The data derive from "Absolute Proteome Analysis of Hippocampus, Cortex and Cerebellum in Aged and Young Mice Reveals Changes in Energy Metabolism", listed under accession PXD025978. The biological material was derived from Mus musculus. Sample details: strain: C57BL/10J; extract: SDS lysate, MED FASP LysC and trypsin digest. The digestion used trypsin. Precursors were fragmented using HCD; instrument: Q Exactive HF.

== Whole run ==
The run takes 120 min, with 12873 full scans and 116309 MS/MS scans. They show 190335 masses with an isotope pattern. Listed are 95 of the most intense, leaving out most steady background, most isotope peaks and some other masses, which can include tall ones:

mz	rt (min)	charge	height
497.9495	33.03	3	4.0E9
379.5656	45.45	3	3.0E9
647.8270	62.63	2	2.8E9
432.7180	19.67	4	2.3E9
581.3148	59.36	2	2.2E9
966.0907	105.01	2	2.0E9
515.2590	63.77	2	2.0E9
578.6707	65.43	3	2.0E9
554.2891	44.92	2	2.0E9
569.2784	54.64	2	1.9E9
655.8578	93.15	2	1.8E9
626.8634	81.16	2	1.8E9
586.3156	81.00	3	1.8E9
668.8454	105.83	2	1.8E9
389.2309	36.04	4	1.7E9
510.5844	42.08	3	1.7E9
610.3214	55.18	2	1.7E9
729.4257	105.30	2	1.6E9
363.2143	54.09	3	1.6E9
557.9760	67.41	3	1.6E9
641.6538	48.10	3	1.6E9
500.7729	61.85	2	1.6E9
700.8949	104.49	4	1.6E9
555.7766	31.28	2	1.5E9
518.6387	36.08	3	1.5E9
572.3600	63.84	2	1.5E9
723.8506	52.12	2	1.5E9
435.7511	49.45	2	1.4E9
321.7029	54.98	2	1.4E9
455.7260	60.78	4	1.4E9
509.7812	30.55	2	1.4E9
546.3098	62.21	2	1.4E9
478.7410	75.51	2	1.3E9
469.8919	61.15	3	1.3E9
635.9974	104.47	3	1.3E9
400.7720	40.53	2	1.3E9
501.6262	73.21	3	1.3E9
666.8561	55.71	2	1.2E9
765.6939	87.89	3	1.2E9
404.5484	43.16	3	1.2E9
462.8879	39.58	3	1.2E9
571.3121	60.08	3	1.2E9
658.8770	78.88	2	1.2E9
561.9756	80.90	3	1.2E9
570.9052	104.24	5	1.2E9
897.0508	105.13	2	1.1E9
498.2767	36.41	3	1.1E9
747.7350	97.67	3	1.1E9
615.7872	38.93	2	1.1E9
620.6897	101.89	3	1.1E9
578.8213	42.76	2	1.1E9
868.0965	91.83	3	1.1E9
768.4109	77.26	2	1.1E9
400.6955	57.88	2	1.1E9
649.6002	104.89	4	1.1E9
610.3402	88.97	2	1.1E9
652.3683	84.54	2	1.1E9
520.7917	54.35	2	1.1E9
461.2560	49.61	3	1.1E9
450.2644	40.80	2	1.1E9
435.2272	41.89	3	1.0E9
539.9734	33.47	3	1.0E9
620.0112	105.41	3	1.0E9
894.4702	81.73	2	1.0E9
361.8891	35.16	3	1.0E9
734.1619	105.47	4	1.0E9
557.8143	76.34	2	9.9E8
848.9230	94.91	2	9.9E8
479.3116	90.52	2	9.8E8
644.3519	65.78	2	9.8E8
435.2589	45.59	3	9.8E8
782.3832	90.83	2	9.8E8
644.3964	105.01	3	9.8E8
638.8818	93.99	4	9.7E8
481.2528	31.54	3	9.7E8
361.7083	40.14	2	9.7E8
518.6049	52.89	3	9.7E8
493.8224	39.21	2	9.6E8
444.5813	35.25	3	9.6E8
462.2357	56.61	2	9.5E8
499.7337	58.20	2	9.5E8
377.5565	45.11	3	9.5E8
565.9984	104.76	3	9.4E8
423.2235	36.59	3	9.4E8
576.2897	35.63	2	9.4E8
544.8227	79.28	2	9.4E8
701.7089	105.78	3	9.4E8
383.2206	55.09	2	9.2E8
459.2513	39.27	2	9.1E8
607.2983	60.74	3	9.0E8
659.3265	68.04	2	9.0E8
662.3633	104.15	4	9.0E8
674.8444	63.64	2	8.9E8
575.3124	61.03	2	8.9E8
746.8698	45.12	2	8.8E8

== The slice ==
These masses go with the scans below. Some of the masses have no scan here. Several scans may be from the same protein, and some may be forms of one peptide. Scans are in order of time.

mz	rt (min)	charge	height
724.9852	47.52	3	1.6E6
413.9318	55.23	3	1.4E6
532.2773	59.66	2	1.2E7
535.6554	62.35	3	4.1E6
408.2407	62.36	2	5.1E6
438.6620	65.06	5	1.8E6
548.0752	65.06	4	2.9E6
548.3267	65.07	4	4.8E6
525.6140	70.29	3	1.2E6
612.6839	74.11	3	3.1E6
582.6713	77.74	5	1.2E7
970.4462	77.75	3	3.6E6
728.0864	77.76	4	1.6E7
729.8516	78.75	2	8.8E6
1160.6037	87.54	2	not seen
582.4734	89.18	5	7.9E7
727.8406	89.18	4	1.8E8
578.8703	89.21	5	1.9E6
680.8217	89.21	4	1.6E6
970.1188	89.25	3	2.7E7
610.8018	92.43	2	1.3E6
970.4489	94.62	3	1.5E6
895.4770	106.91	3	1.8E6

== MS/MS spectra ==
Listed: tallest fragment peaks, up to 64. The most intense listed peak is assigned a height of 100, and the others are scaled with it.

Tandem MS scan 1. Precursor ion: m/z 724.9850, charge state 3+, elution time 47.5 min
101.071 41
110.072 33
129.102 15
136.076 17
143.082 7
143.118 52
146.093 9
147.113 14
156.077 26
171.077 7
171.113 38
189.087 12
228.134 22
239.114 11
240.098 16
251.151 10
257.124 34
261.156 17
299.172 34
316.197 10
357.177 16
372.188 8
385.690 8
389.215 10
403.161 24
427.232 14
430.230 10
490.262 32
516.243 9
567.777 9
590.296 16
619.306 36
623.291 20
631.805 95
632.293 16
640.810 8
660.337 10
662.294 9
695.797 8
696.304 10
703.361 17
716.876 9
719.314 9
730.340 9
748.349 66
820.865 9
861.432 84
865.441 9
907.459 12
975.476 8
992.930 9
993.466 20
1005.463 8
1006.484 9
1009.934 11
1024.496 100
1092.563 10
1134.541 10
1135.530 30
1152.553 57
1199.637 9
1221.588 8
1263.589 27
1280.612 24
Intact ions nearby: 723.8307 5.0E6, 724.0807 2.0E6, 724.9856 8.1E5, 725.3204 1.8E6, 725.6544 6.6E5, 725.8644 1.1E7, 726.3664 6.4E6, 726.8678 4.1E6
Match: STAGDTHLGGEDFDNRMVNH (possible, 60%)
Matched peaks: [(156.077, "y1"), (385.690, "y6²⁺"), (695.797, "y12²⁺"), (820.865, "y14²⁺"), (992.930, "y18²⁺"), (662.294, "y18³⁺"), (189.087, "b2"), (171.077, "b2-H2O"), (719.314, "precursor-NH3³⁺"), (110.072, "imm(H)"), (696.304, "y12²⁺ isotope")]

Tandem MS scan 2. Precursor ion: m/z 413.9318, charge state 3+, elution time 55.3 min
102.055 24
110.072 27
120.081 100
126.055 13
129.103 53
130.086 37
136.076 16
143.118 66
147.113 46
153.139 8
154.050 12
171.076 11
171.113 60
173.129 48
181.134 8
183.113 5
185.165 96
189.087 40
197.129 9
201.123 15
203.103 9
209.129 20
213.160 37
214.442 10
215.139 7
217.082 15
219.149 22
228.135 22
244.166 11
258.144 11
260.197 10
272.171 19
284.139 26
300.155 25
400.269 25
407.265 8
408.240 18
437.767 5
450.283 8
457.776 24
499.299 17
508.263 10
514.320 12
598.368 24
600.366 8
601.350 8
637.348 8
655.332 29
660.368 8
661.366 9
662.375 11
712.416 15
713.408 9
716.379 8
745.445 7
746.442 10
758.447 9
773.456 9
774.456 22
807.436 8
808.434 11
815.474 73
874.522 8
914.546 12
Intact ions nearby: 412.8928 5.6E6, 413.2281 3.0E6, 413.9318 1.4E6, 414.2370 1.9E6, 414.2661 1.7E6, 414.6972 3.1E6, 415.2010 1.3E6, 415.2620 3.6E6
Match: IVLVGGSTRIPK (likely, 70%); alternatively LVLVGGSTRIPK (unlikely, 25%)
Matched peaks (top candidate): [(147.113, "y1"), (244.166, "y2"), (758.447, "y7"), (815.474, "y8"), (408.240, "y8²⁺"), (914.546, "y9"), (457.776, "y9²⁺"), (514.320, "y10²⁺"), (213.160, "b2"), (129.103, "y1-H2O"), (130.086, "y1-NH3"), (185.165, "a2")]

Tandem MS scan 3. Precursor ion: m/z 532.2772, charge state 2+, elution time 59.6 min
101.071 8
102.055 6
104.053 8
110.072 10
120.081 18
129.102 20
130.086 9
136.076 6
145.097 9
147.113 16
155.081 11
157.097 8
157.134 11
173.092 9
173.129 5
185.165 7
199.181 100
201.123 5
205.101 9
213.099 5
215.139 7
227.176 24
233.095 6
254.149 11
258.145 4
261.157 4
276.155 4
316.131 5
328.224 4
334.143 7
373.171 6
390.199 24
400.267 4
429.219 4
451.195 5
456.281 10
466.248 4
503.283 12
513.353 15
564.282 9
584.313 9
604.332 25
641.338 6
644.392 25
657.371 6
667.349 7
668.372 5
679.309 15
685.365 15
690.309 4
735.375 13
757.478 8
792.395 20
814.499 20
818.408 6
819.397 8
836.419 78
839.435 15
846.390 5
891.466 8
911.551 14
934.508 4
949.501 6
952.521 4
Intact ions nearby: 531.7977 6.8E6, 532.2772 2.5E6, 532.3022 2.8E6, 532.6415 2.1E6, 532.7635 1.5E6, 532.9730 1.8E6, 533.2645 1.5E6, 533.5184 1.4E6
Match: ATVLDLSCNK (confident, 99%)
Matched peaks: [(147.113, "y1"), (261.157, "y2"), (451.195, "y4"), (564.282, "y5"), (679.309, "y6"), (792.395, "y7"), (891.466, "y8"), (173.092, "b2"), (129.102, "y1-H2O"), (130.086, "y1-NH3"), (155.081, "b2-H2O"), (254.149, "b3-H2O"), (145.097, "a2")]
Probably co-isolated: LITMTINEK, charge 2, m/z 531.80; its peaks: b2 227.176, y2 276.155, b3 328.224, y3 390.199, y4 503.283, y5 604.332, y6 735.375, y7 836.419, y8 949.501

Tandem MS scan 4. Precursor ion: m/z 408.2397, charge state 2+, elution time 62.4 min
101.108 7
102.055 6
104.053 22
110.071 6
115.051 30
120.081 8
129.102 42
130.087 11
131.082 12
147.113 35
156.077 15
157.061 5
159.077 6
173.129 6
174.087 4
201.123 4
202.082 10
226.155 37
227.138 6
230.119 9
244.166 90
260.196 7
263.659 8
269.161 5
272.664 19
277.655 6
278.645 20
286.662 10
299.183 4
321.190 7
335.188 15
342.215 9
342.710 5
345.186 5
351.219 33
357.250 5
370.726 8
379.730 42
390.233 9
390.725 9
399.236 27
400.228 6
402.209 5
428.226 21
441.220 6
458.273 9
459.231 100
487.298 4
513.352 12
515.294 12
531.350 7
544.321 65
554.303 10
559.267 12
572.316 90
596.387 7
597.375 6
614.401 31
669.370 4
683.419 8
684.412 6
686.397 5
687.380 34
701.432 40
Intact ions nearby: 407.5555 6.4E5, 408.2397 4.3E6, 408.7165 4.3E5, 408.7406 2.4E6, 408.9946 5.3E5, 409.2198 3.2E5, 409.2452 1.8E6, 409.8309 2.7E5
Match: GGSTRIPK (confident, 99%)
Matched peaks: [(147.113, "y1"), (244.166, "y2"), (357.250, "y3"), (513.352, "y4"), (614.401, "y5"), (701.432, "y6"), (351.219, "y6²⁺"), (379.730, "y7²⁺"), (115.051, "b2"), (202.082, "b3"), (459.231, "b5"), (230.119, "b5²⁺"), (572.316, "b6"), (286.662, "b6²⁺"), (669.370, "b7"), (335.188, "b7²⁺"), (129.102, "y1-H2O"), (130.087, "y1-NH3"), (226.155, "y2-H2O"), (227.138, "y2-NH3"), (596.387, "y5-H2O"), (597.375, "y5-NH3"), (683.419, "y6-H2O"), (342.215, "y6-H2O²⁺"), (342.710, "y6-NH3²⁺"), (370.726, "y7-H2O²⁺"), (441.220, "b5-H2O"), (554.303, "b6-H2O"), (277.655, "b6-H2O²⁺"), (174.087, "a3"), (544.321, "a6"), (399.236, "precursor-H2O²⁺"), (345.186, "internal STR"), (402.209, "internal GSTR"), (458.273, "internal STRI"), (101.108, "imm(K)")]

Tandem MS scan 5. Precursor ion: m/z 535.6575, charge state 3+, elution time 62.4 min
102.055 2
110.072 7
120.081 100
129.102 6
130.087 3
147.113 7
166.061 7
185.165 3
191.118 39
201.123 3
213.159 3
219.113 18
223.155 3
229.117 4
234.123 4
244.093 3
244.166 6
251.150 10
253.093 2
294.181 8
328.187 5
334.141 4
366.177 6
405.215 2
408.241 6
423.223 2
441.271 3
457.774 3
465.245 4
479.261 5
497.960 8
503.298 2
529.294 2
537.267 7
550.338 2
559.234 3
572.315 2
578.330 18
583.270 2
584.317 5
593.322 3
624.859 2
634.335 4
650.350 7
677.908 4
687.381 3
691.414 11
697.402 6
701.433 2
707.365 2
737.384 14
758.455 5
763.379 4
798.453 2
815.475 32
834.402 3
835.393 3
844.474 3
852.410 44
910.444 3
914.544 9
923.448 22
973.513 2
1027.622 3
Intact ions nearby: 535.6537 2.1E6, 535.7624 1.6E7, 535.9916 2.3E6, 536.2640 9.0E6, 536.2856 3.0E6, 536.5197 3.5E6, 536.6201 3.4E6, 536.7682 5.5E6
Match: IHDIVLVGGSTRIPK (possible, 50%); alternatively IHDLVLVGGSTRIPK (possible, 50%)
Matched peaks (top candidate): [(147.113, "y1"), (244.166, "y2"), (701.433, "y6"), (758.455, "y7"), (815.475, "y8"), (408.241, "y8²⁺"), (914.544, "y9"), (457.774, "y9²⁺"), (1027.622, "y10"), (677.908, "y13²⁺"), (497.960, "y14³⁺"), (251.150, "b2"), (366.177, "b3"), (479.261, "b4"), (578.330, "b5"), (691.414, "b6"), (624.859, "b12²⁺"), (129.102, "y1-H2O"), (130.087, "y1-NH3"), (798.453, "y8-NH3"), (223.155, "a2"), (550.338, "a5"), (328.187, "internal DIV"), (441.271, "internal DIVL"), (465.245, "internal HDIV"), (110.072, "imm(H)")]
Probably co-isolated: FADSLNEFK, charge 2, m/z 535.76; its peaks: b2 219.113, y2 294.181, b3 334.141, y3 423.223, y4 537.267, y5 650.350, y6 737.384, y7 852.410, y8 923.448

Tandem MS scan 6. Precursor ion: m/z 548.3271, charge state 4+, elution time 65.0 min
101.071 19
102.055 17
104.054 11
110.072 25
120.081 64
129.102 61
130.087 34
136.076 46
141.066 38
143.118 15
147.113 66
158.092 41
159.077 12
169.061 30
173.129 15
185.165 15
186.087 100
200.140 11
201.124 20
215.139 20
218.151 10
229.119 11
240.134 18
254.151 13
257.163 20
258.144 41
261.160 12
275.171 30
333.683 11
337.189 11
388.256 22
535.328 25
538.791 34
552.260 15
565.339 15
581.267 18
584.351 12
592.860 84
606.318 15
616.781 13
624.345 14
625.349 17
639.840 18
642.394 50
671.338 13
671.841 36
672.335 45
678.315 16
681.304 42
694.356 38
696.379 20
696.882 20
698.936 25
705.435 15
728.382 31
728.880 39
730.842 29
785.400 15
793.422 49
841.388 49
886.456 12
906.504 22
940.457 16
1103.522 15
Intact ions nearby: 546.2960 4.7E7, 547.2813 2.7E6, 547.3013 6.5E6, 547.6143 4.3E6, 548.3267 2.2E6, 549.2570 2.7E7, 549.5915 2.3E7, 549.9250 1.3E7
Match: SQIHDIVLVGGSTRIPKIQK isolated at M+1 (probable, 90%)
Matched peaks: [(147.113, "y1"), (275.171, "y2"), (388.256, "y3"), (592.860, "y11²⁺"), (642.394, "y12²⁺"), (698.936, "y13²⁺"), (581.267, "b5"), (694.356, "b6"), (793.422, "b7"), (906.504, "b8"), (129.102, "y1-H2O"), (130.087, "y1-NH3"), (257.163, "y2-H2O"), (258.144, "y2-NH3"), (584.351, "y11-NH3²⁺"), (101.071, "imm(Q)"), (110.072, "imm(H)")]

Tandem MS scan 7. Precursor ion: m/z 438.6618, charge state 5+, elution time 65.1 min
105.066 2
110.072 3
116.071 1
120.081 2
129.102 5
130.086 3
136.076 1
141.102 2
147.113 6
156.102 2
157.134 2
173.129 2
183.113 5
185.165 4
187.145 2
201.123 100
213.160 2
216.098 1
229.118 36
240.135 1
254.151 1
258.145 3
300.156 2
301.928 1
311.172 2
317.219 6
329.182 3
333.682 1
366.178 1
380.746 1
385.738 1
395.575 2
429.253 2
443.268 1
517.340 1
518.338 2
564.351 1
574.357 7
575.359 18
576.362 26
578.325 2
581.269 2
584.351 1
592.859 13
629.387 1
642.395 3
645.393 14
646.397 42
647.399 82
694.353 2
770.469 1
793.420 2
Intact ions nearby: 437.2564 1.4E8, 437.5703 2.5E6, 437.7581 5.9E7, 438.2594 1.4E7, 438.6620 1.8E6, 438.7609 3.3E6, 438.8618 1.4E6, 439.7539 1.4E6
Match: SQIHDIVLVGGSTRIPKIQK (confident, 99%)
Matched peaks: [(147.113, "y1"), (564.351, "y10²⁺"), (592.859, "y11²⁺"), (395.575, "y11³⁺"), (642.395, "y12²⁺"), (216.098, "b2"), (329.182, "b3"), (581.269, "b5"), (694.353, "b6"), (793.420, "b7"), (129.102, "y1-H2O"), (130.086, "y1-NH3"), (258.145, "y2-NH3"), (584.351, "y11-NH3²⁺"), (311.172, "b3-H2O"), (110.072, "imm(H)")]

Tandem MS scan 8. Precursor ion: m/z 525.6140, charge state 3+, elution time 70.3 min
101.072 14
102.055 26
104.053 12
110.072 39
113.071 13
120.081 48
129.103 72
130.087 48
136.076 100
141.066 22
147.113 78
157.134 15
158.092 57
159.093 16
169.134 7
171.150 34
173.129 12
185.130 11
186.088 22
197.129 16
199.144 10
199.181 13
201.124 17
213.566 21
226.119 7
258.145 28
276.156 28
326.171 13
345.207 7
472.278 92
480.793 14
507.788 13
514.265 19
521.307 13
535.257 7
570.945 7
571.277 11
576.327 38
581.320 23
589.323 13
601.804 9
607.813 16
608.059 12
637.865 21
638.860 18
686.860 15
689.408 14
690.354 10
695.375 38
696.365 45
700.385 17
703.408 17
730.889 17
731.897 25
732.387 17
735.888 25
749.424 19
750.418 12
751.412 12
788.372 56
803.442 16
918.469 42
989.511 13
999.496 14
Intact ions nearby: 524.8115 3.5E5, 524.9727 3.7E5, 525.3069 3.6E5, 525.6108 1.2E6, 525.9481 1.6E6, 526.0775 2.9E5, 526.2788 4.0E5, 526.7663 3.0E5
Match: NADLFRGTLDPVEK (confident, 99%)
Matched peaks: [(147.113, "y1"), (276.156, "y2"), (472.278, "y4"), (700.385, "y6"), (507.788, "y9²⁺"), (581.320, "y10²⁺"), (637.865, "y11²⁺"), (695.375, "y12²⁺"), (730.889, "y13²⁺"), (186.088, "b2"), (129.103, "y1-H2O"), (130.087, "y1-NH3"), (258.145, "y2-H2O"), (686.860, "y12-NH3²⁺"), (158.092, "a2"), (326.171, "internal LDP"), (102.055, "imm(E)"), (120.081, "imm(F)")]

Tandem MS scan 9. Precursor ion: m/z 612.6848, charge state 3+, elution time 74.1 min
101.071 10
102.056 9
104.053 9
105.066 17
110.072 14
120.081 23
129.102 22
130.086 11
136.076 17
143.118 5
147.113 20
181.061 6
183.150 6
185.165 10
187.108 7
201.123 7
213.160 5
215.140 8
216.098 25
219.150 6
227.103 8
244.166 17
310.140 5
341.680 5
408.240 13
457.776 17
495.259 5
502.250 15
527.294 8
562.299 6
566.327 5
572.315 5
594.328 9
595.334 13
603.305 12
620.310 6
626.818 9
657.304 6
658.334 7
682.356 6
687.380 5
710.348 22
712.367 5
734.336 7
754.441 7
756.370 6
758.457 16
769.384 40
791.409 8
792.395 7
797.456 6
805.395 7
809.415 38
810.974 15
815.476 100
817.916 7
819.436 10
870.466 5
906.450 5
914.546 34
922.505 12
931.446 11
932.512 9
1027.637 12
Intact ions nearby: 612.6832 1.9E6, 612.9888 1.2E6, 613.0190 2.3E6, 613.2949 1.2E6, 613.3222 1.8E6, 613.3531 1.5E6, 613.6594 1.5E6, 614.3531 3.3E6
Match: SQIH[+15.9949]DIVLVGGSTRIPK (likely, 70%)
Matched peaks: [(147.113, "y1"), (244.166, "y2"), (758.457, "y7"), (815.476, "y8"), (408.240, "y8²⁺"), (914.546, "y9"), (457.776, "y9²⁺"), (1027.637, "y10"), (754.441, "y14²⁺"), (810.974, "y15²⁺"), (216.098, "b2"), (710.348, "b6"), (809.415, "b7"), (922.505, "b8"), (129.102, "y1-H2O"), (130.086, "y1-NH3"), (797.456, "y8-H2O"), (791.409, "b7-H2O"), (792.395, "b7-NH3"), (603.305, "b12-NH3²⁺"), (682.356, "a6"), (185.165, "internal IV-CO"), (213.160, "internal IV"), (495.259, "internal IH[+15.9949]DI"), (101.071, "imm(Q)"), (110.072, "imm(H)")]

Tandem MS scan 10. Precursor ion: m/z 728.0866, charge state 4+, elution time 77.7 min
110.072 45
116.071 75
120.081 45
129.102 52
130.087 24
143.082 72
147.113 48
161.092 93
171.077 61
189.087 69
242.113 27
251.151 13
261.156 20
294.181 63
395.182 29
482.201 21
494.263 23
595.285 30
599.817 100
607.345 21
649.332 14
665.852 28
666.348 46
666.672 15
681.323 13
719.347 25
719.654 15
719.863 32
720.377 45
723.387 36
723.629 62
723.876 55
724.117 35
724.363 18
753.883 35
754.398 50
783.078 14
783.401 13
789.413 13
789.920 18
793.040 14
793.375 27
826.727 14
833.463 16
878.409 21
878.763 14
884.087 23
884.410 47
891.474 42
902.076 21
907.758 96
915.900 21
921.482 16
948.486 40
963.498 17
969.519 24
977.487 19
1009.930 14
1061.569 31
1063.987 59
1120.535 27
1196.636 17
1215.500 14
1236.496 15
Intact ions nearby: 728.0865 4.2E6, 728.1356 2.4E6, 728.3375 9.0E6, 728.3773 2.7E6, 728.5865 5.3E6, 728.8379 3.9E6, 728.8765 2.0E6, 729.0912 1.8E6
Match: STAGDTHLGGEDFDNRMVN[+0.9840]HFIAEFK (possible, 55%); alternatively STAGDTHLGGEDFDN[+0.9840]RMVNHFIAEFK (unlikely, 35%)
Matched peaks (top candidate): [(147.113, "y1"), (294.181, "y2"), (494.263, "y4"), (607.345, "y5"), (891.474, "y7"), (753.883, "y12²⁺"), (1063.987, "y18²⁺"), (1120.535, "y19²⁺"), (793.040, "y20³⁺"), (826.727, "y21³⁺"), (907.758, "y24³⁺"), (189.087, "b2"), (1009.930, "b19²⁺"), (129.102, "y1-H2O"), (130.087, "y1-NH3"), (171.077, "b2-H2O"), (242.113, "b3-H2O"), (161.092, "a2"), (110.072, "imm(H)"), (120.081, "imm(F)"), (793.375, "y20³⁺ isotope")]

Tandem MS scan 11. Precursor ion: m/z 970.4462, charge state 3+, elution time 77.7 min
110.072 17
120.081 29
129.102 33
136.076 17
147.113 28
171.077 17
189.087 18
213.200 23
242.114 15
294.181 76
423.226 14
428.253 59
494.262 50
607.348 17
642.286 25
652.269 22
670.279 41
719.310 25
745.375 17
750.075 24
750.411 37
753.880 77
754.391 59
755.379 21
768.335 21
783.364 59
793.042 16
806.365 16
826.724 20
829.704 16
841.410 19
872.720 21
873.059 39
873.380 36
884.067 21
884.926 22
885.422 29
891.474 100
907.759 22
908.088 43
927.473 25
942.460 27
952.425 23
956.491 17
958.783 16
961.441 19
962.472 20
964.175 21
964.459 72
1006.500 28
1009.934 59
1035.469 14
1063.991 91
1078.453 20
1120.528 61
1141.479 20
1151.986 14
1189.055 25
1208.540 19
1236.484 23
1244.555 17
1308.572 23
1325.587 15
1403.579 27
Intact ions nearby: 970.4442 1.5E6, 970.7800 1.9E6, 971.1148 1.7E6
Match: STAGDTHLGGEDFDNRMVN[+0.9840]HFIAEFK (confident, 99%)
Matched peaks: [(147.113, "y1"), (294.181, "y2"), (423.226, "y3"), (494.262, "y4"), (607.348, "y5"), (891.474, "y7"), (1006.500, "y8"), (753.880, "y12²⁺"), (884.926, "y14²⁺"), (942.460, "y15²⁺"), (1035.469, "y17²⁺"), (1063.991, "y18²⁺"), (1120.528, "y19²⁺"), (1189.055, "y20²⁺"), (1325.587, "y23²⁺"), (884.067, "y23³⁺"), (189.087, "b2"), (670.279, "b7"), (783.364, "b8"), (1141.479, "b12"), (1403.579, "b14"), (952.425, "b18²⁺"), (1009.934, "b19²⁺"), (1078.453, "b20²⁺"), (1151.986, "b21²⁺"), (1208.540, "b22²⁺"), (1308.572, "b24²⁺"), (129.102, "y1-H2O"), (745.375, "y12-NH3²⁺"), (171.077, "b2-H2O"), (242.114, "b3-H2O"), (652.269, "b7-H2O"), (642.286, "a7"), (964.459, "precursor-H2O³⁺"), (110.072, "imm(H)"), (120.081, "imm(F)"), (885.422, "y14²⁺ isotope")]

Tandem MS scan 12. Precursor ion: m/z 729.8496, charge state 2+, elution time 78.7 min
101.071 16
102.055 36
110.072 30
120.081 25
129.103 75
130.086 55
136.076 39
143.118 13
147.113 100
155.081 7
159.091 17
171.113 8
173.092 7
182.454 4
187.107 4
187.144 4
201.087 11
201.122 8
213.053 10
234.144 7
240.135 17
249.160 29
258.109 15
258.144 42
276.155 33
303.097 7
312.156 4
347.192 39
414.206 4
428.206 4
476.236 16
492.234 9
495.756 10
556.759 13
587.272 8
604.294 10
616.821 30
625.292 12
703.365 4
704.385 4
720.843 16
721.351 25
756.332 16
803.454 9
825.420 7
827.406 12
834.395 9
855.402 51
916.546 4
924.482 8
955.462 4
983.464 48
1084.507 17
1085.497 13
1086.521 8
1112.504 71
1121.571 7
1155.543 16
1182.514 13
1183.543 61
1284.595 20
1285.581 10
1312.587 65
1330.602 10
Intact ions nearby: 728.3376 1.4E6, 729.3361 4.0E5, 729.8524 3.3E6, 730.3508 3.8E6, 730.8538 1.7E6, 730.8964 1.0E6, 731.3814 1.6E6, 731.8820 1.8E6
Match: ED[-18.0106]IERMVQEAEK (likely, 65%); alternatively E[-18.0106]DIERMVQEAEK (unlikely, 20%)
Matched peaks (top candidate): [(147.113, "y1"), (276.155, "y2"), (347.192, "y3"), (476.236, "y4"), (604.294, "y5"), (703.365, "y6"), (834.395, "y7"), (495.756, "y8²⁺"), (616.821, "y10²⁺"), (625.292, "b5"), (756.332, "b6"), (855.402, "b7"), (428.206, "b7²⁺"), (983.464, "b8"), (492.234, "b8²⁺"), (1112.504, "b9"), (556.759, "b9²⁺"), (1183.543, "b10"), (1312.587, "b11"), (129.103, "y1-H2O"), (130.086, "y1-NH3"), (258.144, "y2-H2O"), (587.272, "y5-NH3"), (102.055, "a1"), (312.156, "a3"), (827.406, "a7"), (955.462, "a8"), (1084.507, "a9"), (1155.543, "a10"), (1284.595, "a11"), (720.843, "precursor-H2O²⁺"), (173.092, "internal EA-CO"), (201.087, "internal EA"), (258.109, "internal QE"), (101.071, "imm(Q)"), (721.351, "precursor-H2O²⁺ isotope")]

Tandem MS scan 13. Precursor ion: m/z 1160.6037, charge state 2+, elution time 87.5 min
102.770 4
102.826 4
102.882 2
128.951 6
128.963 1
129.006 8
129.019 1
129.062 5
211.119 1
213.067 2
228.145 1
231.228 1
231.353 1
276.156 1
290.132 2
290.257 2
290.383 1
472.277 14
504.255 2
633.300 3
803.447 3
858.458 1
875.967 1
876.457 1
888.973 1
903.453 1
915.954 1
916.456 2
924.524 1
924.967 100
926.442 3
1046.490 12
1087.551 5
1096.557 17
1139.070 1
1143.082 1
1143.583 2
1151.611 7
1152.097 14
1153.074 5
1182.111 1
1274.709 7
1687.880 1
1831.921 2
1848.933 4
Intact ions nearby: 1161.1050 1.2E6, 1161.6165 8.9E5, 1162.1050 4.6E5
Match: ARFEELNADLFRGTLDPVEK (probable, 90%)
Matched peaks: [(276.156, "y2"), (472.277, "y4"), (858.458, "y8"), (1274.709, "y11"), (228.145, "b2"), (504.255, "b4"), (633.300, "b5"), (1046.490, "b9"), (1848.933, "b16"), (924.967, "b16²⁺"), (1087.551, "b19²⁺"), (211.119, "b2-NH3"), (915.954, "b16-H2O²⁺"), (916.456, "b16-NH3²⁺"), (1152.097, "precursor-NH3²⁺")]

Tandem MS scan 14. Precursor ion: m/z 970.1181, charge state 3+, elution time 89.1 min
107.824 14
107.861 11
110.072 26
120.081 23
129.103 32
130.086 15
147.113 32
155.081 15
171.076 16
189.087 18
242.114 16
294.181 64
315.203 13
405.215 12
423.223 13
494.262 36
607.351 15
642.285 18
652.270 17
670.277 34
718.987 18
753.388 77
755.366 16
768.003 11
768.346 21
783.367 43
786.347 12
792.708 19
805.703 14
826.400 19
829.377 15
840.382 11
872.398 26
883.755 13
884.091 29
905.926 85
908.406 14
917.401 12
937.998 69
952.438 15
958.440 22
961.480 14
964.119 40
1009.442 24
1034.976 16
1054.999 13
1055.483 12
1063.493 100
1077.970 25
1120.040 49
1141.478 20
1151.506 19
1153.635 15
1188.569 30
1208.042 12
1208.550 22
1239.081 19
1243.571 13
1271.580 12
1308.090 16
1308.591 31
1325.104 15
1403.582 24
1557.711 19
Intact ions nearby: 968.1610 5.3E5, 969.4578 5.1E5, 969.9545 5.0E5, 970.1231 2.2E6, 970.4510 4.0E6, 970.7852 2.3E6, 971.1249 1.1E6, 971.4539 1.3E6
Relative to scan 11, this peptide measures about 0.98 Da lighter. The peaks in common include scan 11's b8, b12, b14, y1, y2, y3, y4 and y5. Shifted by that mass, divided by the ion's charge: scan 11's b19²⁺ to 1009.442, b20²⁺ to 1077.970, b21²⁺ to 1151.506, b22²⁺ to 1208.042, b24²⁺ to 1308.090.
Match: STAGDTHLGGEDFDNRMVNHFIAEFK (confident, 99%)
Matched peaks: [(147.113, "y1"), (294.181, "y2"), (423.223, "y3"), (494.262, "y4"), (607.351, "y5"), (753.388, "y12²⁺"), (1034.976, "y17²⁺"), (1063.493, "y18²⁺"), (1120.040, "y19²⁺"), (1188.569, "y20²⁺"), (1239.081, "y21²⁺"), (1325.104, "y23²⁺"), (189.087, "b2"), (670.277, "b7"), (783.367, "b8"), (840.382, "b9"), (1141.478, "b12"), (1403.582, "b14"), (1009.442, "b19²⁺"), (1077.970, "b20²⁺"), (1151.506, "b21²⁺"), (1208.042, "b22²⁺"), (1243.571, "b23²⁺"), (1308.090, "b24²⁺"), (129.103, "y1-H2O"), (130.086, "y1-NH3"), (405.215, "y3-H2O"), (1054.999, "y18-NH3²⁺"), (171.076, "b2-H2O"), (242.114, "b3-H2O"), (652.270, "b7-H2O"), (642.285, "a7"), (755.366, "a8"), (964.119, "precursor-H2O³⁺"), (110.072, "imm(H)"), (120.081, "imm(F)"), (1208.550, "b22²⁺ isotope"), (1308.591, "b24²⁺ isotope")]

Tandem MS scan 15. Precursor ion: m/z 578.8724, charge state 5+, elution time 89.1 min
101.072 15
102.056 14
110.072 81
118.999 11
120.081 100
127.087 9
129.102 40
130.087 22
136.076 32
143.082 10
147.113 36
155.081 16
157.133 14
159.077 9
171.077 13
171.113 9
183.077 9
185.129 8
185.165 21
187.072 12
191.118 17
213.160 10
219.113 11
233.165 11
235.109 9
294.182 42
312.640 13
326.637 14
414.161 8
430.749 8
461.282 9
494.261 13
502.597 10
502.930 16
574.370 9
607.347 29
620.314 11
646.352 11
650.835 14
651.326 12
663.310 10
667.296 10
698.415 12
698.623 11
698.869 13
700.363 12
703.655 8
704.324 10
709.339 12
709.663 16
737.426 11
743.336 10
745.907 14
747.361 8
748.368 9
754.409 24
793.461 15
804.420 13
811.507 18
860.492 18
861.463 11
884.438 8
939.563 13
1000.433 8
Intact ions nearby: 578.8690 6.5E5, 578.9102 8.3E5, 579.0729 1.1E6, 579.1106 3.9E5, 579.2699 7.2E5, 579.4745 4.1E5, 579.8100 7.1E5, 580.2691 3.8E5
Match: ST[-18.0106]AGDTHLGGEDFDNRMVNHFIAEFK (unlikely, 15%); alternatively S[-18.0106]TAGDTHLGGEDFDNRMVNHFIAEFK (unlikely, 10%); alternatively STAGD[-18.0106]THLGGEDFDNRMVNHFIAEFK (unlikely, 5%)
Matched peaks (top candidate): [(147.113, "y1"), (294.182, "y2"), (494.261, "y4"), (607.347, "y5"), (754.409, "y6"), (502.597, "y12³⁺"), (884.438, "y14²⁺"), (709.339, "y18³⁺"), (171.077, "b2"), (414.161, "b5"), (326.637, "b7²⁺"), (1000.433, "b19²⁺"), (667.296, "b19³⁺"), (129.102, "y1-H2O"), (130.087, "y1-NH3"), (143.082, "a2"), (127.087, "internal T[-18.0106]A-CO"), (155.081, "internal T[-18.0106]A"), (157.133, "internal IA-CO"), (159.077, "internal GE-CO"), (171.113, "internal LG"), (185.129, "internal IA"), (187.072, "internal GE"), (102.056, "imm(E)"), (110.072, "imm(H)"), (120.081, "imm(F)"), (502.930, "y12³⁺ isotope")]

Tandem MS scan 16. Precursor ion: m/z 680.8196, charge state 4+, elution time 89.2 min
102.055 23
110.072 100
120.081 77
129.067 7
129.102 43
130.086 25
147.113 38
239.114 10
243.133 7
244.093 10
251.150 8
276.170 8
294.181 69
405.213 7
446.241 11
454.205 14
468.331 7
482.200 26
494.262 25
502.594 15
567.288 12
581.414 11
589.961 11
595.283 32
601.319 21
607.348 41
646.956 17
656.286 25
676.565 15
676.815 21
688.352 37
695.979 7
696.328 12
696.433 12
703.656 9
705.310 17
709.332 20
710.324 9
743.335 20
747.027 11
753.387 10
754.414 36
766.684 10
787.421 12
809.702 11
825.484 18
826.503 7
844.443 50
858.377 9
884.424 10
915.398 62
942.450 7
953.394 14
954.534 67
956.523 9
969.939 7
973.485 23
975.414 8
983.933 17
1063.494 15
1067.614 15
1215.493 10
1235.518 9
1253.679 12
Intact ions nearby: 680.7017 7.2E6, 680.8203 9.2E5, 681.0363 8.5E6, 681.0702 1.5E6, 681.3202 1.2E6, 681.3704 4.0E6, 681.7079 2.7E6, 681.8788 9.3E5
Against scan 14, the neutral mass is about 188.08 Da lighter. Recurring here: scan 14's y1, y2, y4, y5, y12²⁺ and y18²⁺. Shifted by that mass, divided by the ion's charge: scan 14's b7 to 482.200 (b5 here), b8 to 595.283 (b6 here), b12 to 953.394 (b10 here), b14 to 1215.493 (b12 here), b19²⁺ to 915.398 (b17²⁺ here).
Match: AGDTHLGGEDFDNRMVNHFIAEFK (confident, 99%)
Matched peaks: [(147.113, "y1"), (294.181, "y2"), (494.262, "y4"), (607.348, "y5"), (754.414, "y6"), (446.241, "y7²⁺"), (753.387, "y12²⁺"), (502.594, "y12³⁺"), (589.961, "y14³⁺"), (1063.494, "y18²⁺"), (747.027, "y19³⁺"), (129.067, "b2"), (244.093, "b3"), (482.200, "b5"), (595.283, "b6"), (709.332, "b8"), (953.394, "b10"), (1215.493, "b12"), (858.377, "b16²⁺"), (915.398, "b17²⁺"), (983.933, "b18²⁺"), (656.286, "b18³⁺"), (705.310, "b19³⁺"), (766.684, "b21³⁺"), (809.702, "b22³⁺"), (129.102, "y1-H2O"), (130.086, "y1-NH3"), (276.170, "y2-H2O"), (405.213, "y3-H2O"), (975.414, "b18-NH3²⁺"), (454.205, "a5"), (567.288, "a6"), (676.565, "precursor-NH3⁴⁺"), (239.114, "internal TH"), (251.150, "internal HL"), (102.055, "imm(E)"), (110.072, "imm(H)"), (120.081, "imm(F)"), (676.815, "precursor-NH3⁴⁺ isotope")]

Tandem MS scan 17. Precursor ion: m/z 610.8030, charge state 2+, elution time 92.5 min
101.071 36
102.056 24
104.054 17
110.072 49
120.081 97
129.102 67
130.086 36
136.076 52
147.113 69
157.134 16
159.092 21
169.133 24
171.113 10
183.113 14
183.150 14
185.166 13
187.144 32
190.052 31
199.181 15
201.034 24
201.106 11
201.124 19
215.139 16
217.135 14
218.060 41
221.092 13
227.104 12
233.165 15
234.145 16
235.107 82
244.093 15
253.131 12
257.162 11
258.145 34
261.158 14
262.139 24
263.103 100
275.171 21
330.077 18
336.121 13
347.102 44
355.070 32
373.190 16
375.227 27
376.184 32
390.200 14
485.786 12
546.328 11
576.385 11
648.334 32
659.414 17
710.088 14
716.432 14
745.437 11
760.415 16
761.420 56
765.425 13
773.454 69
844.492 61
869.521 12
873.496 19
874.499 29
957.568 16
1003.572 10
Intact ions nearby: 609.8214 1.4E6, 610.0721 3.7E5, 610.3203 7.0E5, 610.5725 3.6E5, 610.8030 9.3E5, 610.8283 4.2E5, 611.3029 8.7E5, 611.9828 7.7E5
Match: CNEIISWLDK (confident, 99%)
Matched peaks: [(147.113, "y1"), (262.139, "y2"), (375.227, "y3"), (648.334, "y5"), (761.420, "y6"), (874.499, "y7"), (218.060, "b2"), (347.102, "b3"), (129.102, "y1-H2O"), (130.086, "y1-NH3"), (201.034, "b2-NH3"), (330.077, "b3-NH3"), (102.056, "imm(E)"), (159.092, "imm(W)")]

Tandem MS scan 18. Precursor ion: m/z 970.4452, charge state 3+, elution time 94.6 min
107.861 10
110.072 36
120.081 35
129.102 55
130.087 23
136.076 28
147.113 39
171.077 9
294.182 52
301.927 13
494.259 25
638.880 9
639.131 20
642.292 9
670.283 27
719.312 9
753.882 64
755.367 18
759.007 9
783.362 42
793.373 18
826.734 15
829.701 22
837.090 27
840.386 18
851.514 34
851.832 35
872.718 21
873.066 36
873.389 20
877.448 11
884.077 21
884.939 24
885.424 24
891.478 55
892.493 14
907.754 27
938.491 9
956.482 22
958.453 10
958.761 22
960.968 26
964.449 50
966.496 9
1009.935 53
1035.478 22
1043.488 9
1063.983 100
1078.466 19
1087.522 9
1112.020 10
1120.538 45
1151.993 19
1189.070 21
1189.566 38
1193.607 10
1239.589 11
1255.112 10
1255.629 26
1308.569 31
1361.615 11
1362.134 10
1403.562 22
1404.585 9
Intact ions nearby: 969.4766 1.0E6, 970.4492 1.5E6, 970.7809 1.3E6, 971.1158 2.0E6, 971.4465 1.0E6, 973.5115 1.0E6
Same precursor as scan 11, but 17 min later. The peaks in common include that scan's y7, y12²⁺, y14²⁺, y17²⁺, y18²⁺, y19²⁺, y20²⁺ and y23³⁺.
Match: STAGDTHLGGEDFDNRMVN[+0.9840]HFIAEFK (likely, 80%); alternatively STAGDTHLGGEDFDN[+0.9840]RMVNHFIAEFK (unlikely, 20%)
Matched peaks (top candidate): [(147.113, "y1"), (294.182, "y2"), (494.259, "y4"), (891.478, "y7"), (753.882, "y12²⁺"), (884.939, "y14²⁺"), (1035.478, "y17²⁺"), (1063.983, "y18²⁺"), (1120.538, "y19²⁺"), (1189.070, "y20²⁺"), (1239.589, "y21²⁺"), (884.077, "y23³⁺"), (907.754, "y24³⁺"), (670.283, "b7"), (783.362, "b8"), (840.386, "b9"), (1403.562, "b14"), (1009.935, "b19²⁺"), (1078.466, "b20²⁺"), (1151.993, "b21²⁺"), (1308.569, "b24²⁺"), (129.102, "y1-H2O"), (130.087, "y1-NH3"), (1112.020, "y19-NH3²⁺"), (171.077, "b2-H2O"), (755.367, "a8"), (964.449, "precursor-H2O³⁺"), (110.072, "imm(H)"), (120.081, "imm(F)"), (1189.566, "y20²⁺ isotope")]

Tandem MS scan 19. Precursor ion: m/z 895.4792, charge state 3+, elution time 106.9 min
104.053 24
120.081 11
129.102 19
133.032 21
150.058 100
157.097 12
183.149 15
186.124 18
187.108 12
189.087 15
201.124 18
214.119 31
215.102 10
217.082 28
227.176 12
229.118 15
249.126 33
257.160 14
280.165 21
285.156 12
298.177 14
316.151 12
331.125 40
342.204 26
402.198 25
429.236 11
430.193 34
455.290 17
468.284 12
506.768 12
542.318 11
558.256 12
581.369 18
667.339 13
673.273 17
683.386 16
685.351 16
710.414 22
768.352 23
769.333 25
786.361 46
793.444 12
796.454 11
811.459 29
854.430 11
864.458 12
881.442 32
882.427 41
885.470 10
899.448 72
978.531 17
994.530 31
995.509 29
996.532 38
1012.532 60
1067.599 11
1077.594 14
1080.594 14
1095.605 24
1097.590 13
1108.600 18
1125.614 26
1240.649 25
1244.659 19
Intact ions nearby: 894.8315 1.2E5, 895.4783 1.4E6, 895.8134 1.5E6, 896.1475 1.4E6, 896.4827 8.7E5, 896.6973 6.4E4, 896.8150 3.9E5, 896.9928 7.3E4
Match: SENVQDLLLLDVTPLSLGIETAGGVM (confident, 99%)
Matched peaks: [(150.058, "y1"), (249.126, "y2"), (1244.659, "y13"), (217.082, "b2"), (331.125, "b3"), (430.193, "b4"), (558.256, "b5"), (673.273, "b6"), (786.361, "b7"), (899.448, "b8"), (1012.532, "b9"), (1125.614, "b10"), (1240.649, "b11"), (768.352, "b7-H2O"), (769.333, "b7-NH3"), (881.442, "b8-H2O"), (882.427, "b8-NH3"), (994.530, "b9-H2O"), (995.509, "b9-NH3"), (1108.600, "b10-NH3"), (189.087, "a2"), (402.198, "a4"), (129.102, "internal GV-CO"), (157.097, "internal GV"), (186.124, "internal NV-CO"), (187.108, "internal DV-CO"), (201.124, "internal VT"), (214.119, "internal NV"), (215.102, "internal DV"), (227.176, "internal LL"), (229.118, "internal DL"), (280.165, "internal VTP-H2O"), (285.156, "internal AGGV"), (298.177, "internal VTP"), (316.151, "internal DVT"), (342.204, "internal DLL"), (429.236, "internal LDVT"), (455.290, "internal DLLL"), (468.284, "internal PLSLG"), (581.369, "internal PLSLGI"), (104.053, "imm(M)")]

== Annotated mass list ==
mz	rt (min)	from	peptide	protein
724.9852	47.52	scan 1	STAGDTHLGGEDFDNRMVNH (uncertain)	Hspa8, if the peptide is right
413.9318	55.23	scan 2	IVLVGGSTRIPK (I or L uncertain)	Hspa8 (or a close relative)
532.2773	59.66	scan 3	ATVLDLSCNK	Lrrc59
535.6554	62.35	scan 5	IHDIVLVGGSTRIPK (I or L uncertain)	Hspa8 (or a close relative)
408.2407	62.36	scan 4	GGSTRIPK	Hspa8 (or a close relative)
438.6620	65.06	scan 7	SQIHDIVLVGGSTRIPKIQK	Hspa8
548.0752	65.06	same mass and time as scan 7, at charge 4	SQIHDIVLVGGSTRIPKIQK	Hspa8
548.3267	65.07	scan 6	SQIHDIVLVGGSTRIPKIQK isolated at M+1	Hspa8
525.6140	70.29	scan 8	NADLFRGTLDPVEK	Hspa8
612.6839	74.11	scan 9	SQIH[+15.9949]DIVLVGGSTRIPK (uncertain)	Hspa8, if the peptide is right
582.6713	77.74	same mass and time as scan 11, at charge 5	STAGDTHLGGEDFDNRMVN[+0.9840]HFIAEFK	Hspa8
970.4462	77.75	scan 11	STAGDTHLGGEDFDNRMVN[+0.9840]HFIAEFK	Hspa8
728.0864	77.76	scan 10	STAGDTHLGGEDFDNRMVN[+0.9840]HFIAEFK (site uncertain)	Hspa8
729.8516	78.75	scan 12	ED[-18.0106]IERMVQEAEK (site uncertain)	Hspa8
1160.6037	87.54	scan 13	ARFEELNADLFRGTLDPVEK	Hspa8
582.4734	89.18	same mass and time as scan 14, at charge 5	STAGDTHLGGEDFDNRMVNHFIAEFK	Hspa8
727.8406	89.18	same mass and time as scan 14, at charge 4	STAGDTHLGGEDFDNRMVNHFIAEFK	Hspa8
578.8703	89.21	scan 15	ST[-18.0106]AGDTHLGGEDFDNRMVNHFIAEFK (only a guess)	Hspa8, if the peptide is right
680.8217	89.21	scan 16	AGDTHLGGEDFDNRMVNHFIAEFK	Hspa8
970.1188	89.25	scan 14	STAGDTHLGGEDFDNRMVNHFIAEFK	Hspa8
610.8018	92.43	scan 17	CNEIISWLDK	Hspa8
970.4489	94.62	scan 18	STAGDTHLGGEDFDNRMVN[+0.9840]HFIAEFK (site uncertain)	Hspa8
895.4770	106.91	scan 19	SENVQDLLLLDVTPLSLGIETAGGVM	Hspa8 (or a close relative)

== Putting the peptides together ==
- Scans 2, 4, 5, 6, 7, 8, 10, 11, 12, 13, 14, 16, 17, 18 and 19: 11 peptides of Heat shock cognate 71 kDa protein (Hspa8, P63017). These scans cover residues 221-246, 300-319, 329-348, 385-410, 513-524 and 574-583 of its 646 residues. 4 of the peptides could also come from a close relative. Scans 1, 9 and 15 may belong here too.